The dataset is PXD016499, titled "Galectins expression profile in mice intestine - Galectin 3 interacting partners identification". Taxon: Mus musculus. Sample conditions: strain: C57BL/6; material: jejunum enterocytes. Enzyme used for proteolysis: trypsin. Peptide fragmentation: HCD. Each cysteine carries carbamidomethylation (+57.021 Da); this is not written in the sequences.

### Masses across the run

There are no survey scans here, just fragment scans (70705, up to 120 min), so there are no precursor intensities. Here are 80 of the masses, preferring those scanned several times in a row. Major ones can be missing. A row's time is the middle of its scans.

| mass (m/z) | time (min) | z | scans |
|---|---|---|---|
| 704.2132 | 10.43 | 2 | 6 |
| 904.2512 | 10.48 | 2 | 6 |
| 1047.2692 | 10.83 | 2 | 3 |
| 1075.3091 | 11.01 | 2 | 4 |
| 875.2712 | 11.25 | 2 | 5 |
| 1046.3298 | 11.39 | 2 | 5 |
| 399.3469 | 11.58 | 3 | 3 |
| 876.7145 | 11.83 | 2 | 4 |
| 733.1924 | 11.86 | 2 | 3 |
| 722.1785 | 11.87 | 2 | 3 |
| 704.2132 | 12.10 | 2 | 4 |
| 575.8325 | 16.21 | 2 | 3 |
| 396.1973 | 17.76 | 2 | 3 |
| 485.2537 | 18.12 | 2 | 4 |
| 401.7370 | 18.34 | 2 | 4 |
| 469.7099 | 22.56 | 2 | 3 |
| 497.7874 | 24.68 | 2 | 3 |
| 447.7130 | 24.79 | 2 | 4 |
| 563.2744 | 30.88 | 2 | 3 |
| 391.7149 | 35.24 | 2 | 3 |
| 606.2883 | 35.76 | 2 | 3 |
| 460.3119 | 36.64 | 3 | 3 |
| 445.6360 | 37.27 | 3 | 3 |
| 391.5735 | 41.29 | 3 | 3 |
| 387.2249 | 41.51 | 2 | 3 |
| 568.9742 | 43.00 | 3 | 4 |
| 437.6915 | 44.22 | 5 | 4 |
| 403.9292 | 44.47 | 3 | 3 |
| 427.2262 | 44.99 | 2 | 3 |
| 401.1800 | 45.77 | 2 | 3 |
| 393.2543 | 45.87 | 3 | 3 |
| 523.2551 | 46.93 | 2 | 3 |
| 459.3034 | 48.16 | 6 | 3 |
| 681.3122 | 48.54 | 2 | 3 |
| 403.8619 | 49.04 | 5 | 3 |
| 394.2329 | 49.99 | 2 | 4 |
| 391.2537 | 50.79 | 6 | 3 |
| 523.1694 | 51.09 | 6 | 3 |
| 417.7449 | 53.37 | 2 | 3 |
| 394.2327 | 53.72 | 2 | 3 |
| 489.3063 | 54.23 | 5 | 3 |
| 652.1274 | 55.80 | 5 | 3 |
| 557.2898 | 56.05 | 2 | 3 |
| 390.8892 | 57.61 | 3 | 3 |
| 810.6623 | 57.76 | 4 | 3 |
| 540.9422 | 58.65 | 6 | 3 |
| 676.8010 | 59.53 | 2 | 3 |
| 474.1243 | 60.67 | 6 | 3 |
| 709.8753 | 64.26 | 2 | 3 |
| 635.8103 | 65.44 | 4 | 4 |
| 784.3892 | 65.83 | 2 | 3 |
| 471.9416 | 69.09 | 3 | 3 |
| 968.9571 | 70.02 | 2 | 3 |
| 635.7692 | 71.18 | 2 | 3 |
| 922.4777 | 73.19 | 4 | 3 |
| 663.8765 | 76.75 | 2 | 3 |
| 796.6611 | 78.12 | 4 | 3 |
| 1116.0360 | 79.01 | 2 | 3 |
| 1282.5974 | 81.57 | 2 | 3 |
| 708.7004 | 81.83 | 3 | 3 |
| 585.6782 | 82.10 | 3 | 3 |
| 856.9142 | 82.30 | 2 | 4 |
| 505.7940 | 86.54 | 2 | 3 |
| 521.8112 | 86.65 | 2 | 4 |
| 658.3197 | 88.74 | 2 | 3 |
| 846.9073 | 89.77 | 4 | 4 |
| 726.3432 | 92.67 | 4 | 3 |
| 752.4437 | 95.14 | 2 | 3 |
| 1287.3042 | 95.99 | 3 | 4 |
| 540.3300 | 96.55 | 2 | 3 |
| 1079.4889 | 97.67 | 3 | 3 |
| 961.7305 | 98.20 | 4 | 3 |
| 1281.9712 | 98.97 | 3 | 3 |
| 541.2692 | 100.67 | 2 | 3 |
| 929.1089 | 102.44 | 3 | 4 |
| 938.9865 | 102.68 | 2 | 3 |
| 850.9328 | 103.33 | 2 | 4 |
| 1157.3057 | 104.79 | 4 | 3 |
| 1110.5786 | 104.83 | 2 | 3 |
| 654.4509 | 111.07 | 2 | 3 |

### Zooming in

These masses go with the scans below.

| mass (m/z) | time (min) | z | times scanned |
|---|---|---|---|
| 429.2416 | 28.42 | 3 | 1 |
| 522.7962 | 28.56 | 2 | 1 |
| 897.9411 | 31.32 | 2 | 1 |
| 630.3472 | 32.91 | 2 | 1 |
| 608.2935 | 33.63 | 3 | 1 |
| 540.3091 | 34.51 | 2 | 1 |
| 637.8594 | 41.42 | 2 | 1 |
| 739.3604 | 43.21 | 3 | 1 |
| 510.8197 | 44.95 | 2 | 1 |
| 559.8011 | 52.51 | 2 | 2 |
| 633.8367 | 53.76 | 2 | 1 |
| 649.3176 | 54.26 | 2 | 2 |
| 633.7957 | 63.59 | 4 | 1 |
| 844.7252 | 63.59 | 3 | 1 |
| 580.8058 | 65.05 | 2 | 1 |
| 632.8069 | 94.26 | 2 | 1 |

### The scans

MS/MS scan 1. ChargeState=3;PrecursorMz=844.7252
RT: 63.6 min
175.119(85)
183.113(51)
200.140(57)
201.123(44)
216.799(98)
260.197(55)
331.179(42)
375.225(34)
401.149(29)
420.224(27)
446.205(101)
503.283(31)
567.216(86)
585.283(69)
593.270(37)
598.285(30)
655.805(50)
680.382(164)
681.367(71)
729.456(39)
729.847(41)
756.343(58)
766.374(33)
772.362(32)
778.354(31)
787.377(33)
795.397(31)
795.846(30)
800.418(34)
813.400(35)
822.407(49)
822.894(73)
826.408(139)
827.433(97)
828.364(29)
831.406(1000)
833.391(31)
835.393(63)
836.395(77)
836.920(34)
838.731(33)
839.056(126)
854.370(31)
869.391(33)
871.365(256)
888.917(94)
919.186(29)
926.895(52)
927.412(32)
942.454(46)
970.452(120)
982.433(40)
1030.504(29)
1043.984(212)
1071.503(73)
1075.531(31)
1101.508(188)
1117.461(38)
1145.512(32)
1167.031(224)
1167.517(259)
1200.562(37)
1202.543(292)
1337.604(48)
What it could be: {"KAMDFYDPARHEEFDFISGTR": 0.99}
Peaks accounted for:
175.119  y(1)
420.224  y(4)
680.382  y(6)
795.397  y(7)
942.454  y(8)
1071.503  y(9)
1200.562  y(10)
1337.604  y(11)
831.406  y(14)^2
888.917  y(15)^2
970.452  y(16)^2
1043.984  y(17)^2
1101.508  y(18)^2
1167.031  y(19)^2
778.354  y(19)^3
1202.543  y(20)^2
200.140  b(2)
331.179  b(3)
446.205  b(4)
593.270  b(5)
756.343  b(6)
871.365  b(7)
598.285  b(10)^2
795.846  b(13)^2
869.391  b(14)^2
926.895  b(15)^2
822.407  y(14)-H2O^2
822.894  y(14)-NH3^2
183.113  b(2)-NH3
838.731  parent-H2O^3
839.056  parent-NH3^3
201.123  internal-IS

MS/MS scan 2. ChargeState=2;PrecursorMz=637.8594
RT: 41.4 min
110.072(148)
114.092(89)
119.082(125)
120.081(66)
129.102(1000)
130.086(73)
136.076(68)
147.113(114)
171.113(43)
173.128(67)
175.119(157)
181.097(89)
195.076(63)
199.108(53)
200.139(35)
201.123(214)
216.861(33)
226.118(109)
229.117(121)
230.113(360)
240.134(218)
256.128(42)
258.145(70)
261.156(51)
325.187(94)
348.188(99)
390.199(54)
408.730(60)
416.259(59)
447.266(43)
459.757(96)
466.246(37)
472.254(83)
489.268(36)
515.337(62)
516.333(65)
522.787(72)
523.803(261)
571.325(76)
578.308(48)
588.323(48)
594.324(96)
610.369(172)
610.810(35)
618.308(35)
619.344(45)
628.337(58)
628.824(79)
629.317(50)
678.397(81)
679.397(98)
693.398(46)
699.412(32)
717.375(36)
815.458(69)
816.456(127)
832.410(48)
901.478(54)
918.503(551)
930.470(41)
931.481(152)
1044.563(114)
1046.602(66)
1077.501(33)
What it could be: {"VEKPQVFVSNK": 0.99}
Peaks accounted for:
147.113  y(1)
261.156  y(2)
348.188  y(3)
594.324  y(5)
693.398  y(6)
918.503  y(8)
459.757  y(8)^2
1046.602  y(9)
523.803  y(9)^2
588.323  y(10)^2
229.117  b(2)
129.102  y(1)-H2O
130.086  y(1)-NH3
901.478  y(8)-NH3
201.123  a(2)
325.187  internal-PQV
472.254  internal-PQVF
571.325  internal-PQVFV
120.081  immonium F

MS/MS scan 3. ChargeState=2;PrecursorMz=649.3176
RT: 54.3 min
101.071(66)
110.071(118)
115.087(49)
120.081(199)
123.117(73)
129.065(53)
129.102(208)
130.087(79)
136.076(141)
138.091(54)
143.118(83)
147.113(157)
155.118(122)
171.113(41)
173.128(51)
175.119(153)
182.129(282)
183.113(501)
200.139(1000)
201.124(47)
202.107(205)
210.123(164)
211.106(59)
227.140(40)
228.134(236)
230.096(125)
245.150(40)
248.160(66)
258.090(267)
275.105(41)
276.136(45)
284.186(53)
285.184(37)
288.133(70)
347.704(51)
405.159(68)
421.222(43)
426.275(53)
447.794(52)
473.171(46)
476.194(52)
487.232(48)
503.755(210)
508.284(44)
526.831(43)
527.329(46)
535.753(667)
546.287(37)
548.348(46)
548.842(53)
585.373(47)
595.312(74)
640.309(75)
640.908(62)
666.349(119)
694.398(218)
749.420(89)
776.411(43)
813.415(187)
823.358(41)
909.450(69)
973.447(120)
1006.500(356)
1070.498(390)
What it could be: {"QVPCFASM[Oxidation]LTK": 0.99}
Peaks accounted for:
147.113  y(1)
248.160  y(2)
508.284  y(4)
595.312  y(5)
666.349  y(6)
813.415  y(7)
973.447  y(8)
487.232  y(8)^2
1070.498  y(9)
535.753  y(9)^2
228.134  b(2)
129.102  y(1)-H2O
130.087  y(1)-NH3
749.420  y(7)-CH4SO
909.450  y(8)-CH4SO
1006.500  y(9)-CH4SO
503.755  y(9)-CH4SO^2
210.123  b(2)-H2O
211.106  b(2)-NH3
101.071  a(1)
200.139  a(2)
640.309  parent-H2O^2
230.096  internal-PC-CO
258.090  internal-PC
405.159  internal-PCF
476.194  internal-PCFA
120.081  immonium F

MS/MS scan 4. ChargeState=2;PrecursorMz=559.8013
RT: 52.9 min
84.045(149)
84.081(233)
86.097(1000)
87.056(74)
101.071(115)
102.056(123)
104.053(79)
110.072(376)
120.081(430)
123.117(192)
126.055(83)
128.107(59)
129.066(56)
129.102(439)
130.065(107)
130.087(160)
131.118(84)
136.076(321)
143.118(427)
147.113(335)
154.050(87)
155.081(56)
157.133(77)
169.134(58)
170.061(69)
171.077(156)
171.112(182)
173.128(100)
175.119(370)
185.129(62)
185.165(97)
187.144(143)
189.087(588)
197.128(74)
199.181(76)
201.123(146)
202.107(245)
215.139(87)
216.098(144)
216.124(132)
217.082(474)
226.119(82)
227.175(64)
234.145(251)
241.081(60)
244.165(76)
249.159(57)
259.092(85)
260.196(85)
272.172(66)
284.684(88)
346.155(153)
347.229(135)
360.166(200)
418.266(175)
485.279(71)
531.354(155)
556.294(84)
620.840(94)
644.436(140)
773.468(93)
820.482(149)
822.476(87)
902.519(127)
What it could be: {"SEEEILAISK": 0.99}
Peaks accounted for:
147.113  y(1)
234.145  y(2)
347.229  y(3)
418.266  y(4)
531.354  y(5)
644.436  y(6)
902.519  y(8)
217.082  b(2)
129.102  y(1)-H2O
130.087  y(1)-NH3
189.087  a(2)
84.045  immonium E-H2O
84.081  immonium K-NH3
86.097  immonium L/I
102.056  immonium E

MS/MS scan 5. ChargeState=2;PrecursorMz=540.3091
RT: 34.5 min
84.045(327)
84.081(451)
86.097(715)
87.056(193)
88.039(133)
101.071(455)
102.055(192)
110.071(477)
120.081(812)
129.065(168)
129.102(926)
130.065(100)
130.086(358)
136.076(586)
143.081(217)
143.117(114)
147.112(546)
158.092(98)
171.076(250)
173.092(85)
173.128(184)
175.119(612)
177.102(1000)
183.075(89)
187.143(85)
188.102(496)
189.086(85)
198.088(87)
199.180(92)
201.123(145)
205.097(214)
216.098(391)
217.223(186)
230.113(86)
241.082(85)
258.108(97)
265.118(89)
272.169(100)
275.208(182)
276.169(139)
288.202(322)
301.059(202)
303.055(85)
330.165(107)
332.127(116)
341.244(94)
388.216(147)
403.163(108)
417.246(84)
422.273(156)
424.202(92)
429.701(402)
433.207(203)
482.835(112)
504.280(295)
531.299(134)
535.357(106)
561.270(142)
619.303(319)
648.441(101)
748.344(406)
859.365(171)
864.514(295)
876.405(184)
What it could be: {"NTSELLFKK": 0.99}
Peaks accounted for:
147.112  y(1)
275.208  y(2)
422.273  y(3)
535.357  y(4)
648.441  y(5)
864.514  y(7)
216.098  b(2)
129.102  y(1)-H2O
130.086  y(1)-NH3
198.088  b(2)-H2O
87.056  a(1)
188.102  a(2)
531.299  parent-H2O^2
330.165  internal-SEL
84.045  immonium E-H2O
84.081  immonium K-NH3
86.097  immonium L/I
102.055  immonium E
120.081  immonium F
Apparently also in the isolation window: GFQEDSEIR (2+), giving y(1) 175.119, b(2) 205.097, y(2) 288.202, y(3) 417.246, y(5) 619.303, y(6) 748.344, y(7) 876.405

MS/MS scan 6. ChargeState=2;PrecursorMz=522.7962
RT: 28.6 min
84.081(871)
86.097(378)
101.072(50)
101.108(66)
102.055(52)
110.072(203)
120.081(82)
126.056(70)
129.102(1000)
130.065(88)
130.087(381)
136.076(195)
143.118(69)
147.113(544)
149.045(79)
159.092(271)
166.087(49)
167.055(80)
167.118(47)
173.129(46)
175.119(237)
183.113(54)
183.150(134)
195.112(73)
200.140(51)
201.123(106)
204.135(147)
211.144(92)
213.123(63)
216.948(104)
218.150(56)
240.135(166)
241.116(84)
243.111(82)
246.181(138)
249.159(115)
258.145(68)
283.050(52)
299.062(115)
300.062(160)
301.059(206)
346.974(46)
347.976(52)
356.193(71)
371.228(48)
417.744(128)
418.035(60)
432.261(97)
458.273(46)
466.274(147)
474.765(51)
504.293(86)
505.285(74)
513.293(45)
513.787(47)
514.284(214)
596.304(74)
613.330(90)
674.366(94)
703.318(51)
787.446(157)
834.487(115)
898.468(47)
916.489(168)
What it could be: {"KEINQWVK": 0.99}
Peaks accounted for:
147.113  y(1)
246.181  y(2)
432.261  y(3)
674.366  y(5)
787.446  y(6)
916.489  y(7)
258.145  b(2)
371.228  b(3)
613.330  b(5)
129.102  y(1)-H2O
130.087  y(1)-NH3
240.135  b(2)-H2O
241.116  b(2)-NH3
596.304  b(5)-NH3
101.108  a(1)
513.787  parent-H2O^2
514.284  parent-NH3^2
356.193  internal-INQ
84.081  immonium K-NH3
86.097  immonium L/I
101.072  immonium Q
102.055  immonium E
159.092  immonium W

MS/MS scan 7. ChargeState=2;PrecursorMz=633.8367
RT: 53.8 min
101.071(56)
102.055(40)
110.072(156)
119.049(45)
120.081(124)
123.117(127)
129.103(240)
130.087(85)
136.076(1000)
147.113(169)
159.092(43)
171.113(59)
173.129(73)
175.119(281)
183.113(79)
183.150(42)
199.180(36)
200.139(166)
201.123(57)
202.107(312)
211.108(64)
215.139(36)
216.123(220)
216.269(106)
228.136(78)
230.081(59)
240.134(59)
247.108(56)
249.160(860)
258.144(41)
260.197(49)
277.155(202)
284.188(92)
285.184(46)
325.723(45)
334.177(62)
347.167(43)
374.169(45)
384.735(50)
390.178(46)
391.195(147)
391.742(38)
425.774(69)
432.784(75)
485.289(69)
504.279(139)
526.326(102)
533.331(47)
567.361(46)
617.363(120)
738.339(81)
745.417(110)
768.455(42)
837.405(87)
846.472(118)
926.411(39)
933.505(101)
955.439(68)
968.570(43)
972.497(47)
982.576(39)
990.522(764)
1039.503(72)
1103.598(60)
What it could be: {"YLGSTQLLSER": 0.99}
Peaks accounted for:
175.119  y(1)
391.195  y(3)
504.279  y(4)
617.363  y(5)
745.417  y(6)
846.472  y(7)
933.505  y(8)
990.522  y(9)
1103.598  y(10)
277.155  b(2)
334.177  b(3)
374.169  y(3)-NH3
249.160  a(2)
171.113  internal-LG
173.129  internal-LS-CO
183.113  internal-LS-H2O
201.123  internal-LS
240.134  internal-LGS-H2O
258.144  internal-LGS
101.071  immonium Q
102.055  immonium E
136.076  immonium Y

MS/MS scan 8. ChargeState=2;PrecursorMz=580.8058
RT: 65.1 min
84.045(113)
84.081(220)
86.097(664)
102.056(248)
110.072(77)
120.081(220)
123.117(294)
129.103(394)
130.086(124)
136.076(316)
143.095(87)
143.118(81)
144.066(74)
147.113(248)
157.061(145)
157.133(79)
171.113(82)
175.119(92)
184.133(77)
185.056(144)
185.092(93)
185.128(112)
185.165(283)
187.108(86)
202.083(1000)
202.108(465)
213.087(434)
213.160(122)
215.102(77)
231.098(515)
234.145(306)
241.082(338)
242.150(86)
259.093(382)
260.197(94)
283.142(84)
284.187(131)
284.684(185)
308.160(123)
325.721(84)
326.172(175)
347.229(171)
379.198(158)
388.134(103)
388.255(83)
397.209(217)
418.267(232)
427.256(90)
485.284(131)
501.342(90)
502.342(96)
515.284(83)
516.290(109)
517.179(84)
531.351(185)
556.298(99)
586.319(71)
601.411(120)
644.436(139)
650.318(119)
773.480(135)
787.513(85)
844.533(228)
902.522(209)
Compared with scan 4, this peptide measures about 42.01 Da heavier. The peaks in common include that scan's y(1), y(2), y(3), y(4), y(5), y(6) and y(8). Shifted by that mass: that scan's b(2) to 259.093.
What it could be: {"[Acetyl]-SEEEILAISK": 0.85, "none of these": 0.15}
Peaks accounted for:
147.113  y(1)
234.145  y(2)
347.229  y(3)
418.267  y(4)
531.351  y(5)
644.436  y(6)
773.480  y(7)
902.522  y(8)
516.290  y(9)^2
259.093  b(2)
388.134  b(3)
517.179  b(4)
129.103  y(1)-H2O
130.086  y(1)-NH3
241.082  b(2)-H2O
102.056  a(1)
231.098  a(2)
427.256  internal-EILA
84.045  immonium E-H2O
84.081  immonium K-NH3
86.097  immonium L/I

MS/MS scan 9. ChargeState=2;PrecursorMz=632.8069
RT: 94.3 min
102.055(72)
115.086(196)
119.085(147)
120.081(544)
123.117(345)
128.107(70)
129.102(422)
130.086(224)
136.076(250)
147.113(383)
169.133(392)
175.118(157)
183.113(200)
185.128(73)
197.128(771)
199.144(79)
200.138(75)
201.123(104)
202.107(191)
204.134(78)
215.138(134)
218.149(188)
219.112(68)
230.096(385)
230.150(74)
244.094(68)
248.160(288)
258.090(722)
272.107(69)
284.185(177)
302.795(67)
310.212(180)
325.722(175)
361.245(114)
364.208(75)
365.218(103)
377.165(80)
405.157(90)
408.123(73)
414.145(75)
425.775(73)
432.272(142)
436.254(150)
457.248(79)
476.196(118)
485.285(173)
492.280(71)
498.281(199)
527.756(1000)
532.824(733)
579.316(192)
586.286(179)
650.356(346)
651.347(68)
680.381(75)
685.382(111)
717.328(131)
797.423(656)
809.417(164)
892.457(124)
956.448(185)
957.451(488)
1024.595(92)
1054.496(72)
What it could be: {"[Gln->pyro-Glu]-QVPCFASMLTK": 0.99}
Peaks accounted for:
147.113  y(1)
248.160  y(2)
361.245  y(3)
492.280  y(4)
579.316  y(5)
650.356  y(6)
797.423  y(7)
957.451  y(8)
1054.496  y(9)
527.756  y(9)^2
129.102  y(1)-H2O
130.086  y(1)-NH3
230.150  y(2)-H2O
183.113  a(2)
405.157  internal-PCF
476.196  internal-PCFA
120.081  immonium F

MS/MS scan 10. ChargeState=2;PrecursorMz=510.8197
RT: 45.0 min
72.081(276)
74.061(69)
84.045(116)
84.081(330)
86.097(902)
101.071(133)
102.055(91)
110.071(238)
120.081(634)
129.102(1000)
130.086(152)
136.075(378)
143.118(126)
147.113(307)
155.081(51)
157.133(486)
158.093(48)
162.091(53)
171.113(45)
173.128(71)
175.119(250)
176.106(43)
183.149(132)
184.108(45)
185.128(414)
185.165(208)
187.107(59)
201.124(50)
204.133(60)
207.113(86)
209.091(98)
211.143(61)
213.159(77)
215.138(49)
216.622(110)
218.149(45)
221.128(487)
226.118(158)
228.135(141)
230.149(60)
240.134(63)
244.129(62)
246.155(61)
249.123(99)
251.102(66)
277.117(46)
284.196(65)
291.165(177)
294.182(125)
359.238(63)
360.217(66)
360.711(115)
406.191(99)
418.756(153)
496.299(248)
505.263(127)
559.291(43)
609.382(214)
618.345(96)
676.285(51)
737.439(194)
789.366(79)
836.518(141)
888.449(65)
What it could be: {"ALVQLHLAR": 0.99}
Peaks accounted for:
175.119  y(1)
246.155  y(2)
359.238  y(3)
496.299  y(4)
609.382  y(5)
737.439  y(6)
836.518  y(7)
418.756  y(7)^2
185.128  b(2)
284.196  b(3)
158.093  y(1)-NH3
360.711  y(6)-NH3^2
157.133  a(2)
72.081  immonium V
84.045  immonium Q-NH3
86.097  immonium L/I
101.071  immonium Q
110.071  immonium H
Apparently also in the isolation window: DKPLKDVIIVDSGK (3+), giving y(1) 147.113, y(2) 204.133, b(2) 244.129, y(3) 291.165, y(4) 406.191, y(5) 505.263, y(6) 618.345

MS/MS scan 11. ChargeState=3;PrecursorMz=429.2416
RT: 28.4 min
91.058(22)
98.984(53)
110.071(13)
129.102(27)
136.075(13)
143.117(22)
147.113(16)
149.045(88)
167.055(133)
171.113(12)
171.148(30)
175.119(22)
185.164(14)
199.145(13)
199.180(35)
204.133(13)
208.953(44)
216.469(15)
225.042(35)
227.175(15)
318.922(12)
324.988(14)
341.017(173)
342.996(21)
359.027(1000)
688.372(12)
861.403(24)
What it could be: {"ILVVADNNKDGK": 0.90}
Peaks accounted for:
147.113  y(1)
204.133  y(2)
861.403  y(8)
227.175  b(2)
129.102  y(1)-H2O
199.180  a(2)

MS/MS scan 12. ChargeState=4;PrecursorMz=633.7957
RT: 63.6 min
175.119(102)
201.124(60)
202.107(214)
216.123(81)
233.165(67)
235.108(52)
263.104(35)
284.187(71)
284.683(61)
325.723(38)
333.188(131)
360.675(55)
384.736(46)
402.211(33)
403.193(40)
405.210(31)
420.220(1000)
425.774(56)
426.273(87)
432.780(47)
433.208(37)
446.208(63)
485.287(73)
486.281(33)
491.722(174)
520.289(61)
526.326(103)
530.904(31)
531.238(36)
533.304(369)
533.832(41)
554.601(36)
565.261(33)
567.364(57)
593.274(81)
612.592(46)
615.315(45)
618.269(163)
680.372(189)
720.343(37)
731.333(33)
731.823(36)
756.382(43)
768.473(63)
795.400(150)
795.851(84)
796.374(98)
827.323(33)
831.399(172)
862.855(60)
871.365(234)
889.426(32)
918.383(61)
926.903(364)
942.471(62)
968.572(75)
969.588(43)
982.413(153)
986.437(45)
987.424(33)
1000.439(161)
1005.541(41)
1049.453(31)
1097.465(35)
Same neutral mass as scan 1, at another charge and at about the same time. Recurring here: that scan's b(13)^2, b(15)^2, y(1), y(4), y(6), y(7), y(8) and y(14)^2.
What it could be: {"KAMDFYDPARHEEFDFISGTR": 0.99}
Peaks accounted for:
175.119  y(1)
333.188  y(3)
420.220  y(4)
533.304  y(5)
680.372  y(6)
795.400  y(7)
942.471  y(8)
831.399  y(14)^2
554.601  y(14)^3
446.208  b(4)
593.274  b(5)
871.365  b(7)
731.333  b(12)^2
795.851  b(13)^2
530.904  b(13)^3
926.903  b(15)^2
618.269  b(15)^3
1000.439  b(16)^2
402.211  y(4)-H2O
403.193  y(4)-NH3
918.383  b(15)-NH3^2
201.124  internal-IS
235.108  internal-DF-CO
263.104  internal-DF
405.210  internal-FISG
720.343  internal-PARHEE
531.238  b(13)^3+i

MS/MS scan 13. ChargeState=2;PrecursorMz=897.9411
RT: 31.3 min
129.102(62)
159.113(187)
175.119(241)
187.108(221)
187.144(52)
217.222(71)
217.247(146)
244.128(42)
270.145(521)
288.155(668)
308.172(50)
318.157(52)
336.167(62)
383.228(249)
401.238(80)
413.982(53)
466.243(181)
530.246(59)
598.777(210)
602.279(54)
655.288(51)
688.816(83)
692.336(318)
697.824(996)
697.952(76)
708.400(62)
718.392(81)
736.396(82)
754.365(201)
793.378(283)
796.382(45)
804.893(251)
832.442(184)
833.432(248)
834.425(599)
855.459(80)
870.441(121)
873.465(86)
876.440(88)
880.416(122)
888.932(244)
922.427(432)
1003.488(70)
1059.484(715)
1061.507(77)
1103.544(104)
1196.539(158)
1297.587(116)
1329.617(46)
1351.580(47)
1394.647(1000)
What it could be: {"SVTLPTHHETPEYQR": 0.99}
Peaks accounted for:
175.119  y(1)
466.243  y(3)
692.336  y(5)
793.378  y(6)
922.427  y(7)
1059.484  y(8)
530.246  y(8)^2
1196.539  y(9)
598.777  y(9)^2
1297.587  y(10)
1394.647  y(11)
697.824  y(11)^2
754.365  y(12)^2
804.893  y(13)^2
187.108  b(2)
288.155  b(3)
401.238  b(4)
736.396  b(7)
873.465  b(8)
1103.544  b(10)
688.816  y(11)-H2O^2
796.382  y(13)-NH3^2
270.145  b(3)-H2O
383.228  b(4)-H2O
718.392  b(7)-H2O
855.459  b(8)-H2O
159.113  a(2)
708.400  a(7)
888.932  parent-H2O^2
318.157  internal-PTH-H2O
336.167  internal-PTH

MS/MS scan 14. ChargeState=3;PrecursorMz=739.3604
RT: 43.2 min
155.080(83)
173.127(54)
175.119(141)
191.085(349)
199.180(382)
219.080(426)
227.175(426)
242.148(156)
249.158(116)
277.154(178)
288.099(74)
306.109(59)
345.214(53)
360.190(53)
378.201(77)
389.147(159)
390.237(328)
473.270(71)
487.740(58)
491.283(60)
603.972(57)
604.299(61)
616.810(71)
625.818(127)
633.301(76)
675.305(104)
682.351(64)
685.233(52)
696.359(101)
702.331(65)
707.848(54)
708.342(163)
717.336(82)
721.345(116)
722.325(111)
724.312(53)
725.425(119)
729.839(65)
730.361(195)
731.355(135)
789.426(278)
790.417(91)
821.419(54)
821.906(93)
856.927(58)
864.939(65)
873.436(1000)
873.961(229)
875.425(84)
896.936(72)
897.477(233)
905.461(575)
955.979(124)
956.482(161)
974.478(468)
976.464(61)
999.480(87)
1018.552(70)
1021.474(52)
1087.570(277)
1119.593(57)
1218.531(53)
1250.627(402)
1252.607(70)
What it could be: {"M[Oxidation]ASTPASYGNTTTKPM[Oxidation]GLLSR": 0.90}
Peaks accounted for:
175.119  y(1)
789.426  y(7)
1018.552  y(9)
1119.593  y(10)
696.359  y(13)^2
821.419  y(15)^2
856.927  y(16)^2
905.461  y(17)^2
955.979  y(18)^2
999.480  y(19)^2
219.080  b(2)
306.109  b(3)
1021.474  b(20)^2
725.425  y(7)-CH4SO
896.936  y(17)-NH3^2
155.080  b(2)-CH4SO
288.099  b(3)-H2O
389.147  b(4)-H2O
191.085  a(2)
956.482  y(18)^2+i

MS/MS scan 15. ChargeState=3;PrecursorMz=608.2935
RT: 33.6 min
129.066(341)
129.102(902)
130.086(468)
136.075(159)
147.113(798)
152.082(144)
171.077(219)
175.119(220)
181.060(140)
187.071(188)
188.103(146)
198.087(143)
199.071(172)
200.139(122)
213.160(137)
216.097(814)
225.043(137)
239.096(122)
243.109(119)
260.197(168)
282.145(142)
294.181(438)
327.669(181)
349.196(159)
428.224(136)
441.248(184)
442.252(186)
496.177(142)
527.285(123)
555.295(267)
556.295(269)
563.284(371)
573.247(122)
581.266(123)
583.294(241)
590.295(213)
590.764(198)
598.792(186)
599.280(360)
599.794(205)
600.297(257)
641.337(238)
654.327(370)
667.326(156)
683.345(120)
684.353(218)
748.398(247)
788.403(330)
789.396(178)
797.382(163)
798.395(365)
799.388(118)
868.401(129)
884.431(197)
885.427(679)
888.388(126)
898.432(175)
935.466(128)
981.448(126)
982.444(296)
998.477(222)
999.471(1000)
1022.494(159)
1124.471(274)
What it could be: {"RPSQNAM[Oxidation]SFFNVGHSK": 0.99}
Peaks accounted for:
147.113  y(1)
428.224  y(4)
527.285  y(5)
641.337  y(6)
788.403  y(7)
935.466  y(8)
1022.494  y(9)
583.294  b(5)
654.327  b(6)
327.669  b(6)^2
888.388  b(8)
129.102  y(1)-H2O
130.086  y(1)-NH3
555.295  a(5)

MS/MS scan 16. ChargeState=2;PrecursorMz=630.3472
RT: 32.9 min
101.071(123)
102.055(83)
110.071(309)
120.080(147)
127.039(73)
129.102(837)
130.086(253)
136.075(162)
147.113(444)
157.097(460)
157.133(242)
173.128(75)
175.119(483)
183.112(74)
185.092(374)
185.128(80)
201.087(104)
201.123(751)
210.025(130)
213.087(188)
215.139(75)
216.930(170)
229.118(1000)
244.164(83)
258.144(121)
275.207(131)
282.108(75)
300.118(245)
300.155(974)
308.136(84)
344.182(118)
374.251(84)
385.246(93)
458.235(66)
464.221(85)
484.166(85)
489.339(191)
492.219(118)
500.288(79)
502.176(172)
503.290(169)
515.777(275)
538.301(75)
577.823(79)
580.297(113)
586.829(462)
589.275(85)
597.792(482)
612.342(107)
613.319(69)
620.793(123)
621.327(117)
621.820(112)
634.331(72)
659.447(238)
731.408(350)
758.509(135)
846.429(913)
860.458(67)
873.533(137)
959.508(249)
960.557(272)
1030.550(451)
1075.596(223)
What it could be: {"SPDSDVAVTLKK": 0.99}
Peaks accounted for:
147.113  y(1)
275.207  y(2)
489.339  y(4)
659.447  y(6)
758.509  y(7)
873.533  y(8)
1075.596  y(10)
538.301  y(10)^2
586.829  y(11)^2
185.092  b(2)
300.118  b(3)
502.176  b(5)
129.102  y(1)-H2O
130.086  y(1)-NH3
577.823  y(11)-H2O^2
282.108  b(3)-H2O
484.166  b(5)-H2O
157.097  a(2)
385.246  internal-AVTL

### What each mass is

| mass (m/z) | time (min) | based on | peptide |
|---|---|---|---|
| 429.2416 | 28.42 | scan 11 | ILVVADNNKDGK |
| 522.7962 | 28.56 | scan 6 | KEINQWVK |
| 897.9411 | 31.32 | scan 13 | SVTLPTHHETPEYQR |
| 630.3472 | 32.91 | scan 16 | SPDSDVAVTLKK |
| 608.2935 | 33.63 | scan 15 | RPSQNAM[Oxidation]SFFNVGHSK |
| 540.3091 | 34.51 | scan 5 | NTSELLFKK |
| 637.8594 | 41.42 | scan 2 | VEKPQVFVSNK |
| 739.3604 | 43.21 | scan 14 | M[Oxidation]ASTPASYGNTTTKPM[Oxidation]GLLSR |
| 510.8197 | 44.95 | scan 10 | ALVQLHLAR |
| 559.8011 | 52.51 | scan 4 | SEEEILAISK |
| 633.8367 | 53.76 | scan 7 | YLGSTQLLSER |
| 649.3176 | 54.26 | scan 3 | QVPCFASM[Oxidation]LTK |
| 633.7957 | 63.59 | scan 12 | KAMDFYDPARHEEFDFISGTR |
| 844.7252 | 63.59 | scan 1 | KAMDFYDPARHEEFDFISGTR |
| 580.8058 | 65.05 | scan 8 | [Acetyl]-SEEEILAISK |
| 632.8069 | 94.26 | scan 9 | [Gln->pyro-Glu]-QVPCFASMLTK |